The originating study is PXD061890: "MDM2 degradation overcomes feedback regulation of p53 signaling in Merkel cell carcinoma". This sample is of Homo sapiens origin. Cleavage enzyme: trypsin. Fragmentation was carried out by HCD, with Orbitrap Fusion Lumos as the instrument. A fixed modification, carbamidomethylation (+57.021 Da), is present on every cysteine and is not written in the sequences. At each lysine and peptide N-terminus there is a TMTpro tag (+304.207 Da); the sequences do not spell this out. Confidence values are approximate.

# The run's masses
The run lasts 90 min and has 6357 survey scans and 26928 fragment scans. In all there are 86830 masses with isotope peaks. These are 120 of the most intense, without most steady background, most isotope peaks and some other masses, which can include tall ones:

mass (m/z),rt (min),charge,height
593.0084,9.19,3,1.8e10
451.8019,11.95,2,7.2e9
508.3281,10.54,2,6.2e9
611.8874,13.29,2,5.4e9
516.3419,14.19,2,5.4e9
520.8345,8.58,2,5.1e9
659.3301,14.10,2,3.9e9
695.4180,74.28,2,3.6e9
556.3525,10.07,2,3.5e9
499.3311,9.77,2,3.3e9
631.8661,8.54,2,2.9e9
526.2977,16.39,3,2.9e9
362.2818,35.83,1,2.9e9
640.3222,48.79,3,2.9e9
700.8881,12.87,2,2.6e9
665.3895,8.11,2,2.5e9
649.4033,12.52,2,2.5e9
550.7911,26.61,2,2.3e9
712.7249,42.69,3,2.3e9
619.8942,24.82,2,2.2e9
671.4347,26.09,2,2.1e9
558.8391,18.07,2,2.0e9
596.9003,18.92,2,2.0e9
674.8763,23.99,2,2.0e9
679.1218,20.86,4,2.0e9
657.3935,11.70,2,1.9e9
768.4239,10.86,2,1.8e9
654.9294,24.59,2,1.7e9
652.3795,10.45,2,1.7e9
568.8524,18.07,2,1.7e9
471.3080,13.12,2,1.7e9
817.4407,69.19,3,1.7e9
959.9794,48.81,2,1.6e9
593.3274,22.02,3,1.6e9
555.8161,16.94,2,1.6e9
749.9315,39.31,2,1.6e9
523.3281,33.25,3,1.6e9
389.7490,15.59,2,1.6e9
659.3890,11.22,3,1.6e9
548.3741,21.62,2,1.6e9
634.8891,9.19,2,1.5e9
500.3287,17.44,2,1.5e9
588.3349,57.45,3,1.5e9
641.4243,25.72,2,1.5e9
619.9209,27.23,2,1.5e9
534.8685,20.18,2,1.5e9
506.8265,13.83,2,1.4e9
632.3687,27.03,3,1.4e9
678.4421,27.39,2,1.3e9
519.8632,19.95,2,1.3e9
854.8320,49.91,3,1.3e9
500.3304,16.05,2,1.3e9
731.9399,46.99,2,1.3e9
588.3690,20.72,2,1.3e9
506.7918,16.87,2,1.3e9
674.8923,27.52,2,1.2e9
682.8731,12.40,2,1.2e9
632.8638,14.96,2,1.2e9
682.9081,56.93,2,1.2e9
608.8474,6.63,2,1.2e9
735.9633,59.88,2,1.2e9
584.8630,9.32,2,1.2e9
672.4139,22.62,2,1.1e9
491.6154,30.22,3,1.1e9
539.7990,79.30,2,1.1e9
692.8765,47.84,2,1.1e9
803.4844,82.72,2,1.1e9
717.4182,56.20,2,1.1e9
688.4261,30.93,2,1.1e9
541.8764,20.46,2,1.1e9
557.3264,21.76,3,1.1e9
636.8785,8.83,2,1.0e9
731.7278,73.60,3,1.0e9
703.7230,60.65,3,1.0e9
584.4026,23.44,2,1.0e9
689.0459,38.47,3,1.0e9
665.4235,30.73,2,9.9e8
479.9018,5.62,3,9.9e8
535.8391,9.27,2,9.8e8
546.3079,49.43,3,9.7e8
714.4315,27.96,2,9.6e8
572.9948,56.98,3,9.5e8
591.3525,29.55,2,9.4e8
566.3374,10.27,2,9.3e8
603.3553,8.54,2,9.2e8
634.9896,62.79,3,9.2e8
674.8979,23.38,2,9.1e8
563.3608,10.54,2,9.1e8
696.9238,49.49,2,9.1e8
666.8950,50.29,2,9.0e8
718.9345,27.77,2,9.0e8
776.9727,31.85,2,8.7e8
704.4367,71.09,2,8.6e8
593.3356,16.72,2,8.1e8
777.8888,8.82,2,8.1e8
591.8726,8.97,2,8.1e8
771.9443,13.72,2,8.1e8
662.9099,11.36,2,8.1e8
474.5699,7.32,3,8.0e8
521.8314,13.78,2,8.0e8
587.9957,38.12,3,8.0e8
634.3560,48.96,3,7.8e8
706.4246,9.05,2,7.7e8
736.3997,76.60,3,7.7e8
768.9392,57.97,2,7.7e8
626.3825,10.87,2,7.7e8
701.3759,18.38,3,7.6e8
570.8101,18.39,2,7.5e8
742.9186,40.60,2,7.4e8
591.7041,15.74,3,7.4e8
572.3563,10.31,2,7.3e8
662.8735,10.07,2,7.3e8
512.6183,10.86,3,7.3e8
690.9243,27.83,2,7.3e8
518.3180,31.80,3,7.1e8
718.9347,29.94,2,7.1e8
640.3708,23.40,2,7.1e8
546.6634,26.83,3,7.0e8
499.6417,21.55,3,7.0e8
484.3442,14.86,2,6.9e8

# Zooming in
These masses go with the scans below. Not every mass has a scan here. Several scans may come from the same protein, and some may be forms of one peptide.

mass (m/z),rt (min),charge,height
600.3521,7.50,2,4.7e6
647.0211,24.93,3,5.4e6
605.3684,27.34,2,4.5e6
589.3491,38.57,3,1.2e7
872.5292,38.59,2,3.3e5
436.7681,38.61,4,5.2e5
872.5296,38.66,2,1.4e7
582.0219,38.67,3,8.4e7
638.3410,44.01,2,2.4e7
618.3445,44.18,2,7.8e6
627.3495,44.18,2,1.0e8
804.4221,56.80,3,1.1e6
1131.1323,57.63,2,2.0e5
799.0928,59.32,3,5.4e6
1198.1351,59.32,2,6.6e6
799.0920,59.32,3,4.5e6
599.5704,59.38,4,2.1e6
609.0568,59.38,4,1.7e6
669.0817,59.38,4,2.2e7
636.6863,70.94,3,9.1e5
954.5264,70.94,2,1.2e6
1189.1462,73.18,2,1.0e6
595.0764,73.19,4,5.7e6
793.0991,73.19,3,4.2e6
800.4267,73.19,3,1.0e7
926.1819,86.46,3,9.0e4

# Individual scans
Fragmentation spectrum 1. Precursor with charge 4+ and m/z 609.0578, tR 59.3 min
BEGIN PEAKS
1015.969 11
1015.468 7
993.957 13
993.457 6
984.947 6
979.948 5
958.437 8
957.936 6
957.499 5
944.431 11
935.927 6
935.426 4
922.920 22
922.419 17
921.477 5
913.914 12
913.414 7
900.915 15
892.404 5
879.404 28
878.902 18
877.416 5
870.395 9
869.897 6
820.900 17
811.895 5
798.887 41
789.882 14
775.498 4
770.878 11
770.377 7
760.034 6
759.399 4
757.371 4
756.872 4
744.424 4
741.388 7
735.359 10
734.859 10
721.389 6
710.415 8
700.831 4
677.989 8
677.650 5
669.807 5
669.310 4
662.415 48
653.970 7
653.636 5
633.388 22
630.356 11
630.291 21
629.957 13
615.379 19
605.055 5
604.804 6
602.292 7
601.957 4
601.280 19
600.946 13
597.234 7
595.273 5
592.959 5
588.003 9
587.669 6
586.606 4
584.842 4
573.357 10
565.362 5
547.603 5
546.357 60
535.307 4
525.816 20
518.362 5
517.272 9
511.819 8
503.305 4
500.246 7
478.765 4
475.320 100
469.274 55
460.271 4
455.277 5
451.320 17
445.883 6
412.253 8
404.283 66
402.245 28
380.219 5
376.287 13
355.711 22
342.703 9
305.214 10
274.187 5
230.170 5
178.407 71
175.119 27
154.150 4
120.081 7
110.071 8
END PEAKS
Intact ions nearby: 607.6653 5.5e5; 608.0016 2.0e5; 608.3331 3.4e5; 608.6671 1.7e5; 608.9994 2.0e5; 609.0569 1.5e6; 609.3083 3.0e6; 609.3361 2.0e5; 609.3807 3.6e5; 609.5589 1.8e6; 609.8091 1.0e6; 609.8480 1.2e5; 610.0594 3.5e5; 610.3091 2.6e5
Sequence: none found

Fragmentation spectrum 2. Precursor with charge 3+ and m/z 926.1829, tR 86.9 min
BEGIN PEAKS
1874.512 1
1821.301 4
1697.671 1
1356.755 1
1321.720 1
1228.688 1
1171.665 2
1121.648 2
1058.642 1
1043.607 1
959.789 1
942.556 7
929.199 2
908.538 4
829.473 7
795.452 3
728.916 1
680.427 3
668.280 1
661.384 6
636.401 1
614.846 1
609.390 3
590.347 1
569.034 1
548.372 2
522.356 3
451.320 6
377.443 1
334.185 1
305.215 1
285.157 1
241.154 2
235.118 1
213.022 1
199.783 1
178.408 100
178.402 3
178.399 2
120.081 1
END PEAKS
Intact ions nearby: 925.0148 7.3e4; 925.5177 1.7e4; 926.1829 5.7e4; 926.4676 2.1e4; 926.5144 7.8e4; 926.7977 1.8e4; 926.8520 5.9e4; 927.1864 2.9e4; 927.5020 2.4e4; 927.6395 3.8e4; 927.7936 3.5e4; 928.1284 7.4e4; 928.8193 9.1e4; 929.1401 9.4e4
Sequence: PTSAPAITQGQVAEGGVLDASAK [0.99]
Source protein: Protein 4.1 (EPB41, P11171)
Ions assigned: 942.556 b7; 829.473 b6; 661.384 b4; 451.320 y1; 908.538 y6; 609.390 y3; 795.452 y5; 522.356 y2; 680.427 y4; 1121.648 y9; 1171.665 b9; 1043.607 b8; 1321.720 y11; 305.215 intact tag; 1356.755 b11; 1228.688 b10; 590.347 b3; 285.157 internal GQV

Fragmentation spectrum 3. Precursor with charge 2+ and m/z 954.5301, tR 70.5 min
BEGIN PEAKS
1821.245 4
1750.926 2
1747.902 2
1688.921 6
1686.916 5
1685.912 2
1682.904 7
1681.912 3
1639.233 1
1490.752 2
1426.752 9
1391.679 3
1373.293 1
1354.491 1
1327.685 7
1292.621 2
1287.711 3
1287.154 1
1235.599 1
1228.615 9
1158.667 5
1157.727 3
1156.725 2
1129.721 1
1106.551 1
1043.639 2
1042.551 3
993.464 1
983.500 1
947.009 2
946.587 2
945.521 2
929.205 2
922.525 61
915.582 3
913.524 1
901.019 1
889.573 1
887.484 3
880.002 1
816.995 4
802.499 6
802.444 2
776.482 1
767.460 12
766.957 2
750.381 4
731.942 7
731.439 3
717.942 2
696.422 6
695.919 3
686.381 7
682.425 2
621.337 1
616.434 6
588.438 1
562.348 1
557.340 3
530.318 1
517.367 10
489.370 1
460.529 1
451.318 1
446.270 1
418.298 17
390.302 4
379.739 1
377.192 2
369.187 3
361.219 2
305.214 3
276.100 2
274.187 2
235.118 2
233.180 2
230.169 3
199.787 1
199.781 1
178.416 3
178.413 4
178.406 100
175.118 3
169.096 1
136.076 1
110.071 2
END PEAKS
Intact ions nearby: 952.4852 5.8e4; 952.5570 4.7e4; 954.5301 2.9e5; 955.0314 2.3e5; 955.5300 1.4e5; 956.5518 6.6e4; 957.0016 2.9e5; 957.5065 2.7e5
Sequence: LVVGELQDELM[Oxidation]SVR [0.99]
Source protein: EVI5-like protein (EVI5L, Q96CN4)
Ions assigned: 922.525 prec-CH4SO 2+; 418.298 b1; 517.367 b2; 1426.752 y13-CH4SO; 1228.615 y11-CH4SO; 686.381 y6-CH4SO; 1327.685 y12-CH4SO; 616.434 b3; 802.499 b5; 1158.667 b8; 750.381 y6; 390.302 a1; 1391.679 y12; 915.582 b6; 175.118 y1; 1287.711 b9; 1042.551 y9-CH4SO; 305.214 intact tag; 557.340 y5-CH4SO; 945.521 prec-H2O 2+; 1043.639 b7; 1292.621 y11; 1490.752 y13; 361.219 y3; 274.187 y2; 1106.551 y9; 1235.599 y10; 993.464 y8; 489.370 a2; 621.337 y5; 588.438 a3

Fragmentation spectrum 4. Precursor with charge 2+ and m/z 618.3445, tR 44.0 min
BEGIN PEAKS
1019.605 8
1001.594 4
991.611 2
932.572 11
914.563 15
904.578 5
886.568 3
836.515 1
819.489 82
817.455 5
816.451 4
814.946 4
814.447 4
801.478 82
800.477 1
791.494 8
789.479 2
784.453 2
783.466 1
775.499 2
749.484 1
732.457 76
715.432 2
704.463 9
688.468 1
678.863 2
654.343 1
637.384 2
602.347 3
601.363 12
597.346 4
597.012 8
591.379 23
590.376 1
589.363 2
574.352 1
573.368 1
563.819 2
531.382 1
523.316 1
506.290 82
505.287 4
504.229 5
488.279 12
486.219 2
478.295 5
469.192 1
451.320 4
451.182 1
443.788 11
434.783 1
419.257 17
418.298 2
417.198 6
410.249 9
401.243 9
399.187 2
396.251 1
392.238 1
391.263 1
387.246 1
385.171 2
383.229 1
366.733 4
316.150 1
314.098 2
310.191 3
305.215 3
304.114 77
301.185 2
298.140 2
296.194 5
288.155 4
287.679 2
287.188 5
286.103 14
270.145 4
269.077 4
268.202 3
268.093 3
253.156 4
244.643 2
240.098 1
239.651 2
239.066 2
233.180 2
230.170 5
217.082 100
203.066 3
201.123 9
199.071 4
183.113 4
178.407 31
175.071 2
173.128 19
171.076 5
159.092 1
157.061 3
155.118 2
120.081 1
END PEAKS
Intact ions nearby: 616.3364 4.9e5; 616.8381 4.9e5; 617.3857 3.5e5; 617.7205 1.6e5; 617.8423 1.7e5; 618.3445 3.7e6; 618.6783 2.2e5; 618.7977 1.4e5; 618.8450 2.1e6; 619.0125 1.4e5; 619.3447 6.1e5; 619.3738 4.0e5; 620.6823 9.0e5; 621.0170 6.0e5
Sequence: NSLLSLSDT[Dehydrated] [0.60]; NSLLSLSD[Dehydrated]T [0.30]
The site of the modification is ambiguous.
Source protein: Eukaryotic translation initiation factor 3 subunit M (EIF3M, Q7L2H7)
Ions assigned (best match): 217.082 y2; 506.290 b2; 801.478 b5-H2O; 819.489 b5; 304.114 y3; 732.457 b4; 591.379 a3; 173.128 internal SL-CO; 419.257 b1; 914.563 b6-H2O; 286.103 y3-H2O; 601.363 b3-H2O; 488.279 b2-H2O; 932.572 b6; 201.123 internal SL; 704.463 a4; 791.494 a5; 1019.605 b7; 417.198 y4; 904.578 a6; 504.229 y5; 478.295 a2; 183.113 internal SL-H2O; 288.155 internal SLS; 270.145 internal SLS-H2O; 199.071 y2-H2O; 1001.594 b7-H2O; 203.066 internal SD; 305.215 intact tag; 602.347 b3-NH3; 991.611 a7; 298.140 internal LSD-H2O; 399.187 y4-H2O; 175.071 internal SD-CO; 715.432 b4-NH3; 486.219 y5-H2O; 316.150 internal LSD; 391.263 a1

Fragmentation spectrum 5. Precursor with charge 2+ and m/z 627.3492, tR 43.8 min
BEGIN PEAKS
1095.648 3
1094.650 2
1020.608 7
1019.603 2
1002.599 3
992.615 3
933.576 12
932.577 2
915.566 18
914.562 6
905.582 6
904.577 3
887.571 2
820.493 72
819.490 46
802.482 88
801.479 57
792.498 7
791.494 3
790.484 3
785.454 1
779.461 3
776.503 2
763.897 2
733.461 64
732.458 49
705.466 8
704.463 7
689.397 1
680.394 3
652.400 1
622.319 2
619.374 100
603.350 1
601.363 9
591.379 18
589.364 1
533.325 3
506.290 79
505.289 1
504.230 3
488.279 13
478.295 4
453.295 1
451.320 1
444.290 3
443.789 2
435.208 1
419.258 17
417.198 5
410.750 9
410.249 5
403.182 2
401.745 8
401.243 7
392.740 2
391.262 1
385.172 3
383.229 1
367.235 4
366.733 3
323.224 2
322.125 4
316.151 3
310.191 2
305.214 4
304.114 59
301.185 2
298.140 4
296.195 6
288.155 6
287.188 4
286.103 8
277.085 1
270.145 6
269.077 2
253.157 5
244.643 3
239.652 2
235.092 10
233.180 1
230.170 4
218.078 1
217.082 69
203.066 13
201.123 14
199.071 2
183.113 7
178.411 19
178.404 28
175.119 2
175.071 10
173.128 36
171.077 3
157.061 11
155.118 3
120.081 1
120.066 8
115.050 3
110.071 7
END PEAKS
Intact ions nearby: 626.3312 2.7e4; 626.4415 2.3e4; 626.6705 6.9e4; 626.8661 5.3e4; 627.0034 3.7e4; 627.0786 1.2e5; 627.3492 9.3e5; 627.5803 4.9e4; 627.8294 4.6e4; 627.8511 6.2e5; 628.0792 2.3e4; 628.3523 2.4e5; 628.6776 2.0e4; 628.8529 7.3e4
Sequence: NSLLSLSDT [0.99]
Source protein: Eukaryotic translation initiation factor 3 subunit M (EIF3M, Q7L2H7)
Ions assigned: 619.374 b3; 506.290 b2; 217.082 y2-H2O; 304.114 y3-H2O; 801.479 b5-H2O; 732.458 b4; 819.490 b5; 173.128 internal SL-CO; 591.379 a3; 419.258 b1; 201.123 internal SL; 488.279 b2-H2O; 203.066 internal SD; 235.092 y2; 175.071 internal SD-CO; 601.363 b3-H2O; 120.066 y1; 183.113 internal SL-H2O; 704.463 a4; 401.243 internal SLLS; 288.155 internal SLS; 270.145 internal SLS-H2O; 914.562 b6-H2O; 417.198 y4-H2O; 478.295 a2; 298.140 internal LSD-H2O; 305.214 intact tag; 322.125 y3; 791.494 a5; 504.230 y5-H2O; 316.151 internal LSD; 904.577 a6; 932.577 b6; 403.182 internal SLSD; 1019.603 b7; 391.262 a1; 435.208 y4

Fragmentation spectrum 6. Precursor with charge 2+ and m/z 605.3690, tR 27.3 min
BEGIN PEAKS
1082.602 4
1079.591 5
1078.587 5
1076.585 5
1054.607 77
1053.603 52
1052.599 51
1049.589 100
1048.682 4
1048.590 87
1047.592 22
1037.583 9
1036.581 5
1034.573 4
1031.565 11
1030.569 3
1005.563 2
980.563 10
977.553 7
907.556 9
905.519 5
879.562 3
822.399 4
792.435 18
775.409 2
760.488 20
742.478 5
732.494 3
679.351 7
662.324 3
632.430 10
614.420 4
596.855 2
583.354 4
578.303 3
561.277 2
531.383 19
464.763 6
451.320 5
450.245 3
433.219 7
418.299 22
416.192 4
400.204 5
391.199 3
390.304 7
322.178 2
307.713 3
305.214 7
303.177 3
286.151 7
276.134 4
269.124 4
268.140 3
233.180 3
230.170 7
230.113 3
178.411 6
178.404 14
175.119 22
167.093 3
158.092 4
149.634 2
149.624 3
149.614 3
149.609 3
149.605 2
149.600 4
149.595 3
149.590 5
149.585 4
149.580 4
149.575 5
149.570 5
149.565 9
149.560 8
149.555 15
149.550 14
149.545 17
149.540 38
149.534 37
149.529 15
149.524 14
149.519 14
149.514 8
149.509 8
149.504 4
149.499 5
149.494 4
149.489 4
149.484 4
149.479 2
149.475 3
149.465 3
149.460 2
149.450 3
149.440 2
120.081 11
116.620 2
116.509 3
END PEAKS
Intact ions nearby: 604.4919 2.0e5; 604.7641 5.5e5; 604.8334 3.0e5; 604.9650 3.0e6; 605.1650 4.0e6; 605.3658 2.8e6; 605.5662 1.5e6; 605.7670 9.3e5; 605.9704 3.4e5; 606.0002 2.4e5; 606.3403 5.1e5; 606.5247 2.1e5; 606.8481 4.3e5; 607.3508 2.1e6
Sequence: IITQFQR [0.99]
Source protein: Apoptotic protease-activating factor 1 (APAF1, O14727)
Ions assigned: 175.119 y1; 418.299 b1; 760.488 b4; 531.383 b2; 792.435 y6; 120.081 Imm-F; 632.430 b3; 907.556 b5; 286.151 y2-NH3; 305.214 intact tag; 679.351 y5; 390.304 a1; 433.219 y3-NH3; 742.478 b4-H2O; 158.092 y1-NH3; 614.420 b3-H2O; 303.177 y2; 879.562 a5; 662.324 y5-NH3; 732.494 a4; 450.245 y3; 578.303 y4; 561.277 y4-NH3; 775.409 y6-NH3; 596.855 prec-NH3 2+

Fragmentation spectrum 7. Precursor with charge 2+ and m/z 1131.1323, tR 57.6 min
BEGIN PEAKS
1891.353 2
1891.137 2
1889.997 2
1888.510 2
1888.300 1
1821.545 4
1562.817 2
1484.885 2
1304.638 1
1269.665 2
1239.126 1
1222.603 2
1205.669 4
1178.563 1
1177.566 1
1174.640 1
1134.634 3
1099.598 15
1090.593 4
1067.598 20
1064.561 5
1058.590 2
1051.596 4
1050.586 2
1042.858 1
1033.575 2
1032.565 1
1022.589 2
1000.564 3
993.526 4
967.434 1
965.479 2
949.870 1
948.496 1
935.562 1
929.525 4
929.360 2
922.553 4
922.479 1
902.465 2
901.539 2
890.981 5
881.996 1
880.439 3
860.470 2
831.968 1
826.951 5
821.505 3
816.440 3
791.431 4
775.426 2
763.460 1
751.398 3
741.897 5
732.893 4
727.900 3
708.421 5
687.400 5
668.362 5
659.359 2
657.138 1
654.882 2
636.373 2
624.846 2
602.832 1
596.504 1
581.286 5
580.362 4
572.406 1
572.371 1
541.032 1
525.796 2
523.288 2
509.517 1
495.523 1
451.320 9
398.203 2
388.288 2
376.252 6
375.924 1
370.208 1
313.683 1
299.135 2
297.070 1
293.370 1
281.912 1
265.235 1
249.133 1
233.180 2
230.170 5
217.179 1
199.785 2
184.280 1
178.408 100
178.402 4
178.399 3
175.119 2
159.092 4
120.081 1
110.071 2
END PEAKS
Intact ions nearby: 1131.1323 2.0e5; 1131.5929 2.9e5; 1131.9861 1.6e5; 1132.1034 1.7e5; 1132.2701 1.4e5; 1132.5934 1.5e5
Sequence: not identified
Seems to contain ions of: AM[Oxidation]LDELAM[Oxidation]ETLQEK [z=2] - 451.320 y1; 523.288 b2; 580.362 y2; 636.373 b3; 708.421 y3; 751.398 b4; 821.505 y4; 880.439 b5; 922.553 y5; 993.526 b6; 1051.596 y6; 1064.561 b7; 1269.665 y8

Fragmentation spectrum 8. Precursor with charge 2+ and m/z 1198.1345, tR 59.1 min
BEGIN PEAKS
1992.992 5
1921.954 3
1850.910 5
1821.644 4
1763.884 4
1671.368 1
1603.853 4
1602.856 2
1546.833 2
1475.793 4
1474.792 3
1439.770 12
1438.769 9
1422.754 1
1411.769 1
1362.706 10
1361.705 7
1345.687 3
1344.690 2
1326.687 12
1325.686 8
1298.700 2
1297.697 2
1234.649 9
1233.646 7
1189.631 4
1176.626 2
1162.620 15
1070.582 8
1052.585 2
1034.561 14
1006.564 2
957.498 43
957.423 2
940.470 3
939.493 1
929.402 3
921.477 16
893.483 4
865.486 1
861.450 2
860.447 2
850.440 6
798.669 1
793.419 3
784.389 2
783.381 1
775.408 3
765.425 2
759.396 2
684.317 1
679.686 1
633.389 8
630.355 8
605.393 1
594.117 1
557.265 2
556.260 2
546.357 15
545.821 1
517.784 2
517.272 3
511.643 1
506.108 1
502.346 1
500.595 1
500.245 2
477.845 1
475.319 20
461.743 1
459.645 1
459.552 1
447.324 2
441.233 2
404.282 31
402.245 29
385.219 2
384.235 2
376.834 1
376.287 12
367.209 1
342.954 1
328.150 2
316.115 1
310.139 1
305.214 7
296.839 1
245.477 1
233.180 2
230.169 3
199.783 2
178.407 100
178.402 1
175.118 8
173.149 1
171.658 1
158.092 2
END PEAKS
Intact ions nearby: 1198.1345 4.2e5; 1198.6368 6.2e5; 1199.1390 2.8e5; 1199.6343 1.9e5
Sequence: VAASCGAIQYIPTELDQVR [0.99]
Source protein: Eukaryotic translation initiation factor 3 subunit M (EIF3M, Q7L2H7)
Ions assigned: 957.498 y8; 404.282 b1; 402.245 y3; 475.319 b2; 921.477 b7; 546.357 b3; 1162.620 b9; 1034.561 b8; 1439.770 b11 iso1; 376.287 a1; 1326.687 b10 iso1; 1362.706 y11 iso1; 1234.649 y10 iso1; 1438.769 b11; 1325.686 b10; 175.118 y1; 1070.582 y9; 633.389 b4; 630.355 y5; 1361.705 y11; 305.214 intact tag; 1233.646 y10; 850.440 b6; 1475.793 y12 iso1; 1603.853 y14 iso1; 893.483 a7; 793.419 b5; 517.272 y4; 1474.792 y12; 940.470 y8-NH3; 775.408 b5-H2O; 1602.856 y14; 328.150 internal PTE; 385.219 y3-NH3; 158.092 y1-NH3; 1298.700 a10 iso1; 384.235 y3-H2O; 861.450 y7 iso1; 556.260 internal PTELD; 860.447 y7; 447.324 a2; 765.425 a5; 759.396 y6; 441.233 internal IPTE; 1006.564 a8; 1297.697 a10; 500.245 y4-NH3; 605.393 a4; 939.493 y8-H2O; 684.317 internal PTELDQ; 310.139 internal PTE-H2O

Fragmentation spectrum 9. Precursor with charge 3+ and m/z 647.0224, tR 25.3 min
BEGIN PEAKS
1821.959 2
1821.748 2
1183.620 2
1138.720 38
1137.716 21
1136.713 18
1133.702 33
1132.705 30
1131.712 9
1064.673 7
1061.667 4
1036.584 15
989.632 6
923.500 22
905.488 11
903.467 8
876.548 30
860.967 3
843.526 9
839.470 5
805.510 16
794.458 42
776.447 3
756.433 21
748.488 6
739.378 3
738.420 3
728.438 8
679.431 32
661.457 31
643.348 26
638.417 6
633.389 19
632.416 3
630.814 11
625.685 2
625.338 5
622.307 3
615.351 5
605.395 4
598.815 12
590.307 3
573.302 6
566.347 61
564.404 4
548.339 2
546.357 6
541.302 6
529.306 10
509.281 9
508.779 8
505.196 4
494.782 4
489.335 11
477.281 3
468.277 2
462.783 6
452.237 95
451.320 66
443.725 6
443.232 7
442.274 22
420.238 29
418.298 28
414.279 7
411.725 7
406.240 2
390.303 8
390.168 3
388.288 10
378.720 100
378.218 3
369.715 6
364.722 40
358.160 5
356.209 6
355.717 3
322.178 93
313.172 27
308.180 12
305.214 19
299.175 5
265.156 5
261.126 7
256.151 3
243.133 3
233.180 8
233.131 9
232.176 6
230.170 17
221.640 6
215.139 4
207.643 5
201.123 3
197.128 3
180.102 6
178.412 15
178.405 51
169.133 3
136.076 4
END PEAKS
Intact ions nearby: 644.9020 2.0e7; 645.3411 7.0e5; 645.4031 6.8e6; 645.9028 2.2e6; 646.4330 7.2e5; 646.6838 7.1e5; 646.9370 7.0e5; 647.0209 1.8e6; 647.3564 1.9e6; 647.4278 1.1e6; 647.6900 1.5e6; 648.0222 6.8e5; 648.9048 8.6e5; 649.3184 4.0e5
Sequence: HSNLM[Oxidation]LEDLDK [0.99]
Source protein: Protein 4.1 (EPB41, P11171)
Ions assigned: 378.720 b4 2+; 452.237 b5 2+; 322.178 b3 2+; 451.320 y1; 566.347 y2; 794.458 y4; 679.431 y3; 313.172 b3-H2O 2+; 643.348 b3; 923.500 y5; 442.274 b1; 756.433 b4; 305.214 intact tag; 1036.584 y6; 905.488 y5-H2O; 630.814 b8 2+; 529.306 b2; 233.131 internal LM[Oxidation]-CO; 509.281 b6 2+ iso1; 508.779 b6 2+; 903.467 b5; 728.438 a4; 443.232 b5-H2O 2+; 414.279 a1; 261.126 internal LM[Oxidation]; 573.302 b7 2+; 221.640 b1 2+; 443.725 b5-NH3 2+; 369.715 b4-H2O 2+; 839.470 b5-CH4SO; 615.351 a3; 358.160 internal LED; 625.338 b3-H2O; 265.156 b2 2+; 215.139 internal LE-CO; 505.196 internal M[Oxidation]LED; 622.307 b8-NH3 2+; 776.447 y4-H2O; 256.151 b2-H2O 2+; 390.168 internal M[Oxidation]LE; 738.420 b4-H2O; 243.133 internal LE; 548.339 y2-H2O; 1183.620 y7; 625.685 prec-CH4SO 3+

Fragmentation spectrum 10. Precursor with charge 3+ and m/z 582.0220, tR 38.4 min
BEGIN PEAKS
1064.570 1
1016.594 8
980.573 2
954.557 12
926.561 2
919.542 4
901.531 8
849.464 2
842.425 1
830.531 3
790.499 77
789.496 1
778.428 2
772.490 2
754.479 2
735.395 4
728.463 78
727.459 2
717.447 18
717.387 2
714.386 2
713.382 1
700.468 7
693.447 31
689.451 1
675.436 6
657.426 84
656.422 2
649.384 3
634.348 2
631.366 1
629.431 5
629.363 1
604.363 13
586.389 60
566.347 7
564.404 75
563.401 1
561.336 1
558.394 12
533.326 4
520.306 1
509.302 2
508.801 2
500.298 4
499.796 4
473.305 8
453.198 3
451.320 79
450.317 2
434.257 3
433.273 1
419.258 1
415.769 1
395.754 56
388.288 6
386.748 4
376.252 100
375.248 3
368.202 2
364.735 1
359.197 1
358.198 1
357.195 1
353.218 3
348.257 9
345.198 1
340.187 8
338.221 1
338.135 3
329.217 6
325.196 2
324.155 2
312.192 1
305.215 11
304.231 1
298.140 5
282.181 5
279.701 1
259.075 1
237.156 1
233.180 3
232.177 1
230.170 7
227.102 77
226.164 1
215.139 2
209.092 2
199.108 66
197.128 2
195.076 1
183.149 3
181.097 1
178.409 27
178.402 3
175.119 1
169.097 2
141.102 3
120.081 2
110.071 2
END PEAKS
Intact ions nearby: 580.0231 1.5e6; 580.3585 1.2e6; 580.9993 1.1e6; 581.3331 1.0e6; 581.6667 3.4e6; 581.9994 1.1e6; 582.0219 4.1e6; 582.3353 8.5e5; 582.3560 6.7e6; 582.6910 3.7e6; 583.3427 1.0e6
Sequence: APIAAPEPELK [0.99]
Source protein: Protein 4.1 (EPB41, P11171)
Ions assigned: 376.252 b1; 657.426 b4; 451.320 y1; 728.463 b5; 227.102 internal PE; 790.499 y4; 564.404 y2; 199.108 internal PE-CO; 586.389 b3; 395.754 y4 2+; 693.447 y3; 954.557 b7; 558.394 a3; 305.215 intact tag; 348.257 a1; 340.187 internal PEL; 473.305 b2; 901.531 y5-H2O; 1016.594 y6; 700.468 a5; 675.436 y3-H2O; 629.431 a4; 282.181 internal PIA; 298.140 internal APE; 386.748 y4-H2O 2+; 919.542 y5; 500.298 y6-H2O 2+ iso1; 499.796 y6-H2O 2+; 353.218 internal PIAA; 141.102 internal AP-CO; 453.198 internal PEPE; 169.097 internal AP; 509.302 y6 2+ iso1; 926.561 a7; 508.801 y6 2+; 324.155 internal PEP; 772.490 y4-H2O; 209.092 internal PE-H2O; 338.221 y3-H2O 2+; 226.164 y1 2+

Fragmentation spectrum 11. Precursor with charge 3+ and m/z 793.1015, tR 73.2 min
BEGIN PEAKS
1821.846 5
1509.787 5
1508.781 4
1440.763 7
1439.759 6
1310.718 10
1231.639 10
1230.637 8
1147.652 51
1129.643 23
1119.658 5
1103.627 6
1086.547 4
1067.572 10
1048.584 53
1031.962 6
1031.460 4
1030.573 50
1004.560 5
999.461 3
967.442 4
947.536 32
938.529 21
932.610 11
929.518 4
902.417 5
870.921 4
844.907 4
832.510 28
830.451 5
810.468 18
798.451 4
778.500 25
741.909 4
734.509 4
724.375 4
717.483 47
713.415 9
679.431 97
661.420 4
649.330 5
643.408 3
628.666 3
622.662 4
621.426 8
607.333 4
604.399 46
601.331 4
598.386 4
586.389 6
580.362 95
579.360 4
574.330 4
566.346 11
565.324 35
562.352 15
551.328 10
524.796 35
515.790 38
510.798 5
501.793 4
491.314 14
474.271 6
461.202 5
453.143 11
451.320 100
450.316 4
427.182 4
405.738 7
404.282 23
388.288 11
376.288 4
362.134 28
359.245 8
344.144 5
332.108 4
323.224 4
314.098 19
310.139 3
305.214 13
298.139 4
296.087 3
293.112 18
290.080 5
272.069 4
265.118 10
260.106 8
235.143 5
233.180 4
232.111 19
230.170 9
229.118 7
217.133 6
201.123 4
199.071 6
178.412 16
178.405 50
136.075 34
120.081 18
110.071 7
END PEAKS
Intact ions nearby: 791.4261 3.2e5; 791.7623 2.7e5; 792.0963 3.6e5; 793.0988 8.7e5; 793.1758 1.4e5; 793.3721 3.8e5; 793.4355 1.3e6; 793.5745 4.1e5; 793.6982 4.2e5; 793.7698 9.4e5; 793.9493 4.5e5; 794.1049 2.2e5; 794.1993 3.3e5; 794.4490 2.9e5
Sequence: VSLLDDTVYECVVEK [0.99]
Source protein: Protein 4.1 (EPB41, P11171)
Ions assigned: 451.320 y1; 679.431 y3; 580.362 y2; 1048.584 b7; 1147.652 b8; 1030.573 b7-H2O; 717.483 b4; 604.399 b3; 136.075 Imm-Y; 947.536 b6; 832.510 b5; 778.500 y4; 404.282 b1; 1129.643 b8-H2O; 938.529 y5; 314.098 internal DDT-H2O; 232.111 internal CV-CO; 293.112 internal YE; 562.352 y2-H2O; 491.314 b2; 305.214 intact tag; 453.143 internal YEC; 1067.572 y6; 265.118 internal YE-CO; 1231.639 y7 iso1; 1310.718 b9; 1230.637 y7; 260.106 internal CV; 229.118 internal LD; 1440.763 b10 iso1; 586.389 b3-H2O; 1439.759 b10; 290.080 internal EC; 344.144 internal LDD; 1119.658 a8; 272.069 internal EC-H2O; 661.420 y3-H2O; 376.288 a1; 332.108 internal DDT; 201.123 internal SL; 929.518 b6-H2O

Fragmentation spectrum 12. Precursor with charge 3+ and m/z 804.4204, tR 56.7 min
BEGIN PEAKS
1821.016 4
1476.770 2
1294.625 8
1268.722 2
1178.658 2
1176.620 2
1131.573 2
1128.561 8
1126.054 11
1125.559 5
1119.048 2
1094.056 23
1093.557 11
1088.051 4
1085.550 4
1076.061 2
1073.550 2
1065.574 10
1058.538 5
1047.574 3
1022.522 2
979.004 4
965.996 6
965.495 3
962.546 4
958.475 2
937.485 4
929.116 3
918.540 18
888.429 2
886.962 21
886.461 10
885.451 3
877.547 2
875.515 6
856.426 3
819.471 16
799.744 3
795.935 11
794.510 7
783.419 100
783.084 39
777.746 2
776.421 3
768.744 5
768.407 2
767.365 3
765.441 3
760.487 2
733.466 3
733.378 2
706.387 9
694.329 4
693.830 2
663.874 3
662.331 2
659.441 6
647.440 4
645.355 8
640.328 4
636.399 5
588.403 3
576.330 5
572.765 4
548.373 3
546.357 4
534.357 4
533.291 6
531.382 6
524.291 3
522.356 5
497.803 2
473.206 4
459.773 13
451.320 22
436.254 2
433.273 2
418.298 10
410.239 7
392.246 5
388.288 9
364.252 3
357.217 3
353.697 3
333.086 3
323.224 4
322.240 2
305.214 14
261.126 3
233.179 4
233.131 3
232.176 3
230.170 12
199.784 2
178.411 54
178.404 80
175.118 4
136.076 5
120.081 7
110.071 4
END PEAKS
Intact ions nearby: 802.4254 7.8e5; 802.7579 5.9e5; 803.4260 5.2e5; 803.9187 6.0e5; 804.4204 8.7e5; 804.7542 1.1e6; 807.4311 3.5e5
Sequence: no peptide assigned

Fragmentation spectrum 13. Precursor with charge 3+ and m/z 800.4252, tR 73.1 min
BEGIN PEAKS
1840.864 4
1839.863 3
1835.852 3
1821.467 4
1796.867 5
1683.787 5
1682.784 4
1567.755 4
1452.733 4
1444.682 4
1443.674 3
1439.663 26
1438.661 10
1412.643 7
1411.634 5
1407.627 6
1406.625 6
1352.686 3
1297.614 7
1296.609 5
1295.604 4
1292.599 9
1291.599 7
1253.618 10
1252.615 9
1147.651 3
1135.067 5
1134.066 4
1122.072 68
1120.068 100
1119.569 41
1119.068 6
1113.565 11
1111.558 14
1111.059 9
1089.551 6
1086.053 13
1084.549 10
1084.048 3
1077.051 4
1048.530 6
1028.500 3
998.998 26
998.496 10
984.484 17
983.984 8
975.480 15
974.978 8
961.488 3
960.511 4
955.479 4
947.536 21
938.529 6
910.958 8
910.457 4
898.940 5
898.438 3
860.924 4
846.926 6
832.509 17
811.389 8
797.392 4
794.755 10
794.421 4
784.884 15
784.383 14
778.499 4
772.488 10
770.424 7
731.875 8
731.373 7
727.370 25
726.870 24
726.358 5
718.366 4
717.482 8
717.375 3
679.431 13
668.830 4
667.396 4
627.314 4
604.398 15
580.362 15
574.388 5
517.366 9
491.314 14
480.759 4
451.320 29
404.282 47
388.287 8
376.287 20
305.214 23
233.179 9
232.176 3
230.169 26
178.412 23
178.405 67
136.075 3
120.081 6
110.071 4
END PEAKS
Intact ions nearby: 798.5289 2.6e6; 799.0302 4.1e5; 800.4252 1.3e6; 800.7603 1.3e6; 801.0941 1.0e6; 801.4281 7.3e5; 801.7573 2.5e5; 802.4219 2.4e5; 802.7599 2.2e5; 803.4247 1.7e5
Relative to scan 11, this peptide measures about 21.97 Da heavier. Recurring here: scan 11's b5, b6, b8, y1, y2, y3, y4 and y5. Moved by the same mass: scan 11's y6 to 1089.551, y7 to 1252.615.
Sequence: VSLLDDTVYECVVEK, carrying a sodium ion in place of a proton (+21.982 Da) at an undetermined site [0.90]
Source protein: Protein 4.1 (EPB41, P11171)
Ions assigned: 404.282 b1; 451.320 y1; 727.370 y9 2+ iso1; 726.870 y9 2+; 305.214 intact tag; 947.536 b6; 376.287 a1; 832.509 b5; 580.362 y2; 604.398 b3; 784.884 y10 2+ iso1; 491.314 b2; 784.383 y10 2+; 679.431 y3; 794.755 prec-NH3 3+; 1253.618 y7 iso1; 998.496 y14 2+; 1252.615 y7; 717.482 b4; 1089.551 y6; 938.529 y5; 1683.787 y11 iso1; 898.940 y12 2+ iso1; 1682.784 y11; 1567.755 y10; 1452.733 y9; 794.421 prec-H2O 3+; 778.499 y4; 136.075 Imm-Y; 898.438 y12 2+; 1147.651 b8

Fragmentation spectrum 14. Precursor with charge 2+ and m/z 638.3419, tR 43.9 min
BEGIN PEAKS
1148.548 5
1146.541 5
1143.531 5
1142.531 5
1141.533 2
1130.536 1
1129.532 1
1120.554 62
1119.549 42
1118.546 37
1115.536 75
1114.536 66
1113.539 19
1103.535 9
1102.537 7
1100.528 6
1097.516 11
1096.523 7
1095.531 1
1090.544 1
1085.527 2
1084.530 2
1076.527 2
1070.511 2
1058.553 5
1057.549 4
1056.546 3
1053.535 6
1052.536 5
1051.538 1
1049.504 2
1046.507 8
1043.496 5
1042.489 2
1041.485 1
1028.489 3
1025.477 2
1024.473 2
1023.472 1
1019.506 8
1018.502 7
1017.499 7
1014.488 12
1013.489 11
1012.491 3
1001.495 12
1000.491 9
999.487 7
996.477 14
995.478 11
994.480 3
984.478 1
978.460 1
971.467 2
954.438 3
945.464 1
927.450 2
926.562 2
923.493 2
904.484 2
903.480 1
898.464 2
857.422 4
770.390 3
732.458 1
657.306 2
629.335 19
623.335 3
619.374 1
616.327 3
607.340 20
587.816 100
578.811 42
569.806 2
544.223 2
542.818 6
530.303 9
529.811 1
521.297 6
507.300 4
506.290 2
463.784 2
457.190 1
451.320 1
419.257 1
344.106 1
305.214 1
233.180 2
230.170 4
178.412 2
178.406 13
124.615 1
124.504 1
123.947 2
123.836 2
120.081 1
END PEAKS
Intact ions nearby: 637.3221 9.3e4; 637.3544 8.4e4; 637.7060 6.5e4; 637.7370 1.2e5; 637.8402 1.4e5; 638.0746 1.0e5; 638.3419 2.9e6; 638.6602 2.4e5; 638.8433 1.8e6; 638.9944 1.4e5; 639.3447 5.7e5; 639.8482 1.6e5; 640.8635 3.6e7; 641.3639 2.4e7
Sequence: NSLLSLSDT and a sodium ion in place of a proton (+21.982 Da), position not fixed by the fragments [0.25]
Source protein: Eukaryotic translation initiation factor 3 subunit M (EIF3M, Q7L2H7), if the peptide is right
Ions assigned: 629.335 prec-H2O 2+; 857.422 y8; 770.390 y7; 657.306 y6; 544.223 y5; 506.290 b2; 305.214 intact tag; 419.257 b1; 619.374 b3; 457.190 y4; 344.106 y3; 732.458 b4

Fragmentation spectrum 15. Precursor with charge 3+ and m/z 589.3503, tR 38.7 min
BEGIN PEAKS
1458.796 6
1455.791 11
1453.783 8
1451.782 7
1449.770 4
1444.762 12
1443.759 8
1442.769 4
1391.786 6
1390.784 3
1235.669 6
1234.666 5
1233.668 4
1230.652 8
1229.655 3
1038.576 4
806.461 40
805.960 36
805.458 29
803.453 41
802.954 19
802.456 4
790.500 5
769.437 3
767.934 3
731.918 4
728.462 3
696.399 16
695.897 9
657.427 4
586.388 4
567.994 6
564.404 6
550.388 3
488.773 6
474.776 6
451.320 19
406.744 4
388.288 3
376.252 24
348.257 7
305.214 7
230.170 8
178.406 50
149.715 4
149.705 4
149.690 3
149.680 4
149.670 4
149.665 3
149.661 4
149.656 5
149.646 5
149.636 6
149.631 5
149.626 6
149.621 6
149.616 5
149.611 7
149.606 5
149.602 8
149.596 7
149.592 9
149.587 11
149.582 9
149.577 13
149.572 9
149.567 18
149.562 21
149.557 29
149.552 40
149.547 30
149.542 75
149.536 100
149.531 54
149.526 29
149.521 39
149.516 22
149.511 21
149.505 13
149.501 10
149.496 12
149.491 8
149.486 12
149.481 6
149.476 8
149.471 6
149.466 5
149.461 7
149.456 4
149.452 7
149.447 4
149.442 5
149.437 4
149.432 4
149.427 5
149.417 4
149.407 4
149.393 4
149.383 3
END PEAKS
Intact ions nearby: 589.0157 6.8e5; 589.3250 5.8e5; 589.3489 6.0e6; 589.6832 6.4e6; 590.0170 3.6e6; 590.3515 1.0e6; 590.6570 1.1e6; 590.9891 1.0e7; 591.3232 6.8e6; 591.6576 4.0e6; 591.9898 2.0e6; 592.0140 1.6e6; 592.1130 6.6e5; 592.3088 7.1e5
Sequence: APIAAPEPELK and a sodium ion in place of a proton (+21.982 Da), position not fixed by the fragments [0.40]
Source protein: Protein 4.1 (EPB41, P11171), if the peptide is right
Ions assigned: 376.252 b1; 451.320 y1; 695.897 y10 2+; 348.257 a1; 305.214 intact tag; 564.404 y2; 1391.786 y10 iso1; 586.388 b3; 1038.576 y6; 406.744 y4 2+; 657.427 b4; 728.462 b5; 1390.784 y10

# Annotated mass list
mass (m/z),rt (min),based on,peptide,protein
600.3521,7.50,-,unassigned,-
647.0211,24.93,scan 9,HSNLM[Oxidation]LEDLDK,EPB41
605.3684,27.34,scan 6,IITQFQR,APAF1
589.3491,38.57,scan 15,APIAAPEPELK with a sodium ion in place of a proton (+21.982 Da) (unlocalised) (only a guess),"EPB41, if the peptide is right"
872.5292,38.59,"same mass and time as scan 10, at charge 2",APIAAPEPELK,EPB41
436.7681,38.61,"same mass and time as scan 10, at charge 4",APIAAPEPELK,EPB41
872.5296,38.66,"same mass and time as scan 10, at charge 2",APIAAPEPELK,EPB41
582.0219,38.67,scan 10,APIAAPEPELK,EPB41
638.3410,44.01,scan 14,NSLLSLSDT + a sodium ion in place of a proton (+21.982 Da) (site open) (only a guess),"EIF3M, if the peptide is right"
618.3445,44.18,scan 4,NSLLSLSDT[Dehydrated] (site uncertain),EIF3M
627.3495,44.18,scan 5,NSLLSLSDT,EIF3M
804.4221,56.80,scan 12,unassigned,-
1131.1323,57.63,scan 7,unassigned,-
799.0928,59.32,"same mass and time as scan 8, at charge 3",VAASCGAIQYIPTELDQVR,EIF3M
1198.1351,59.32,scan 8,VAASCGAIQYIPTELDQVR,EIF3M
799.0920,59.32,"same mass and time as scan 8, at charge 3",VAASCGAIQYIPTELDQVR,EIF3M
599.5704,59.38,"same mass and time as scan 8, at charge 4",VAASCGAIQYIPTELDQVR,EIF3M
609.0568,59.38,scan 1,unassigned,-
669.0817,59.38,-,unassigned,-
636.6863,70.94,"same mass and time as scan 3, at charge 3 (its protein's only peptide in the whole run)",LVVGELQDELM[Oxidation]SVR,EVI5L (rests on one peptide)
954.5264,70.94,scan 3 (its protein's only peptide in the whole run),LVVGELQDELM[Oxidation]SVR,EVI5L (rests on one peptide)
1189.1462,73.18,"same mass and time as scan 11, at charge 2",VSLLDDTVYECVVEK,EPB41
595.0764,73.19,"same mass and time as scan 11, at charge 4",VSLLDDTVYECVVEK,EPB41
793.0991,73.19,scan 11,VSLLDDTVYECVVEK,EPB41
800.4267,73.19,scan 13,"VSLLDDTVYECVVEK and a sodium ion in place of a proton (+21.982 Da), position not fixed by the fragments",EPB41
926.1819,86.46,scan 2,PTSAPAITQGQVAEGGVLDASAK,EPB41

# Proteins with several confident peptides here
- Scans 2, 9, 10, 11 and 13: 4 peptides of Protein 4.1 (EPB41, P11171). These scans cover residues 130-140, 214-228, 558-580 and 663-673 of its 864 residues. Scan 15 may belong here too.
- Scans 4, 5 and 8: 2 peptides of Eukaryotic translation initiation factor 3 subunit M (EIF3M, Q7L2H7). These scans cover residues 130-148 and 366-374 of its 374 residues. Scan 14 may belong here too.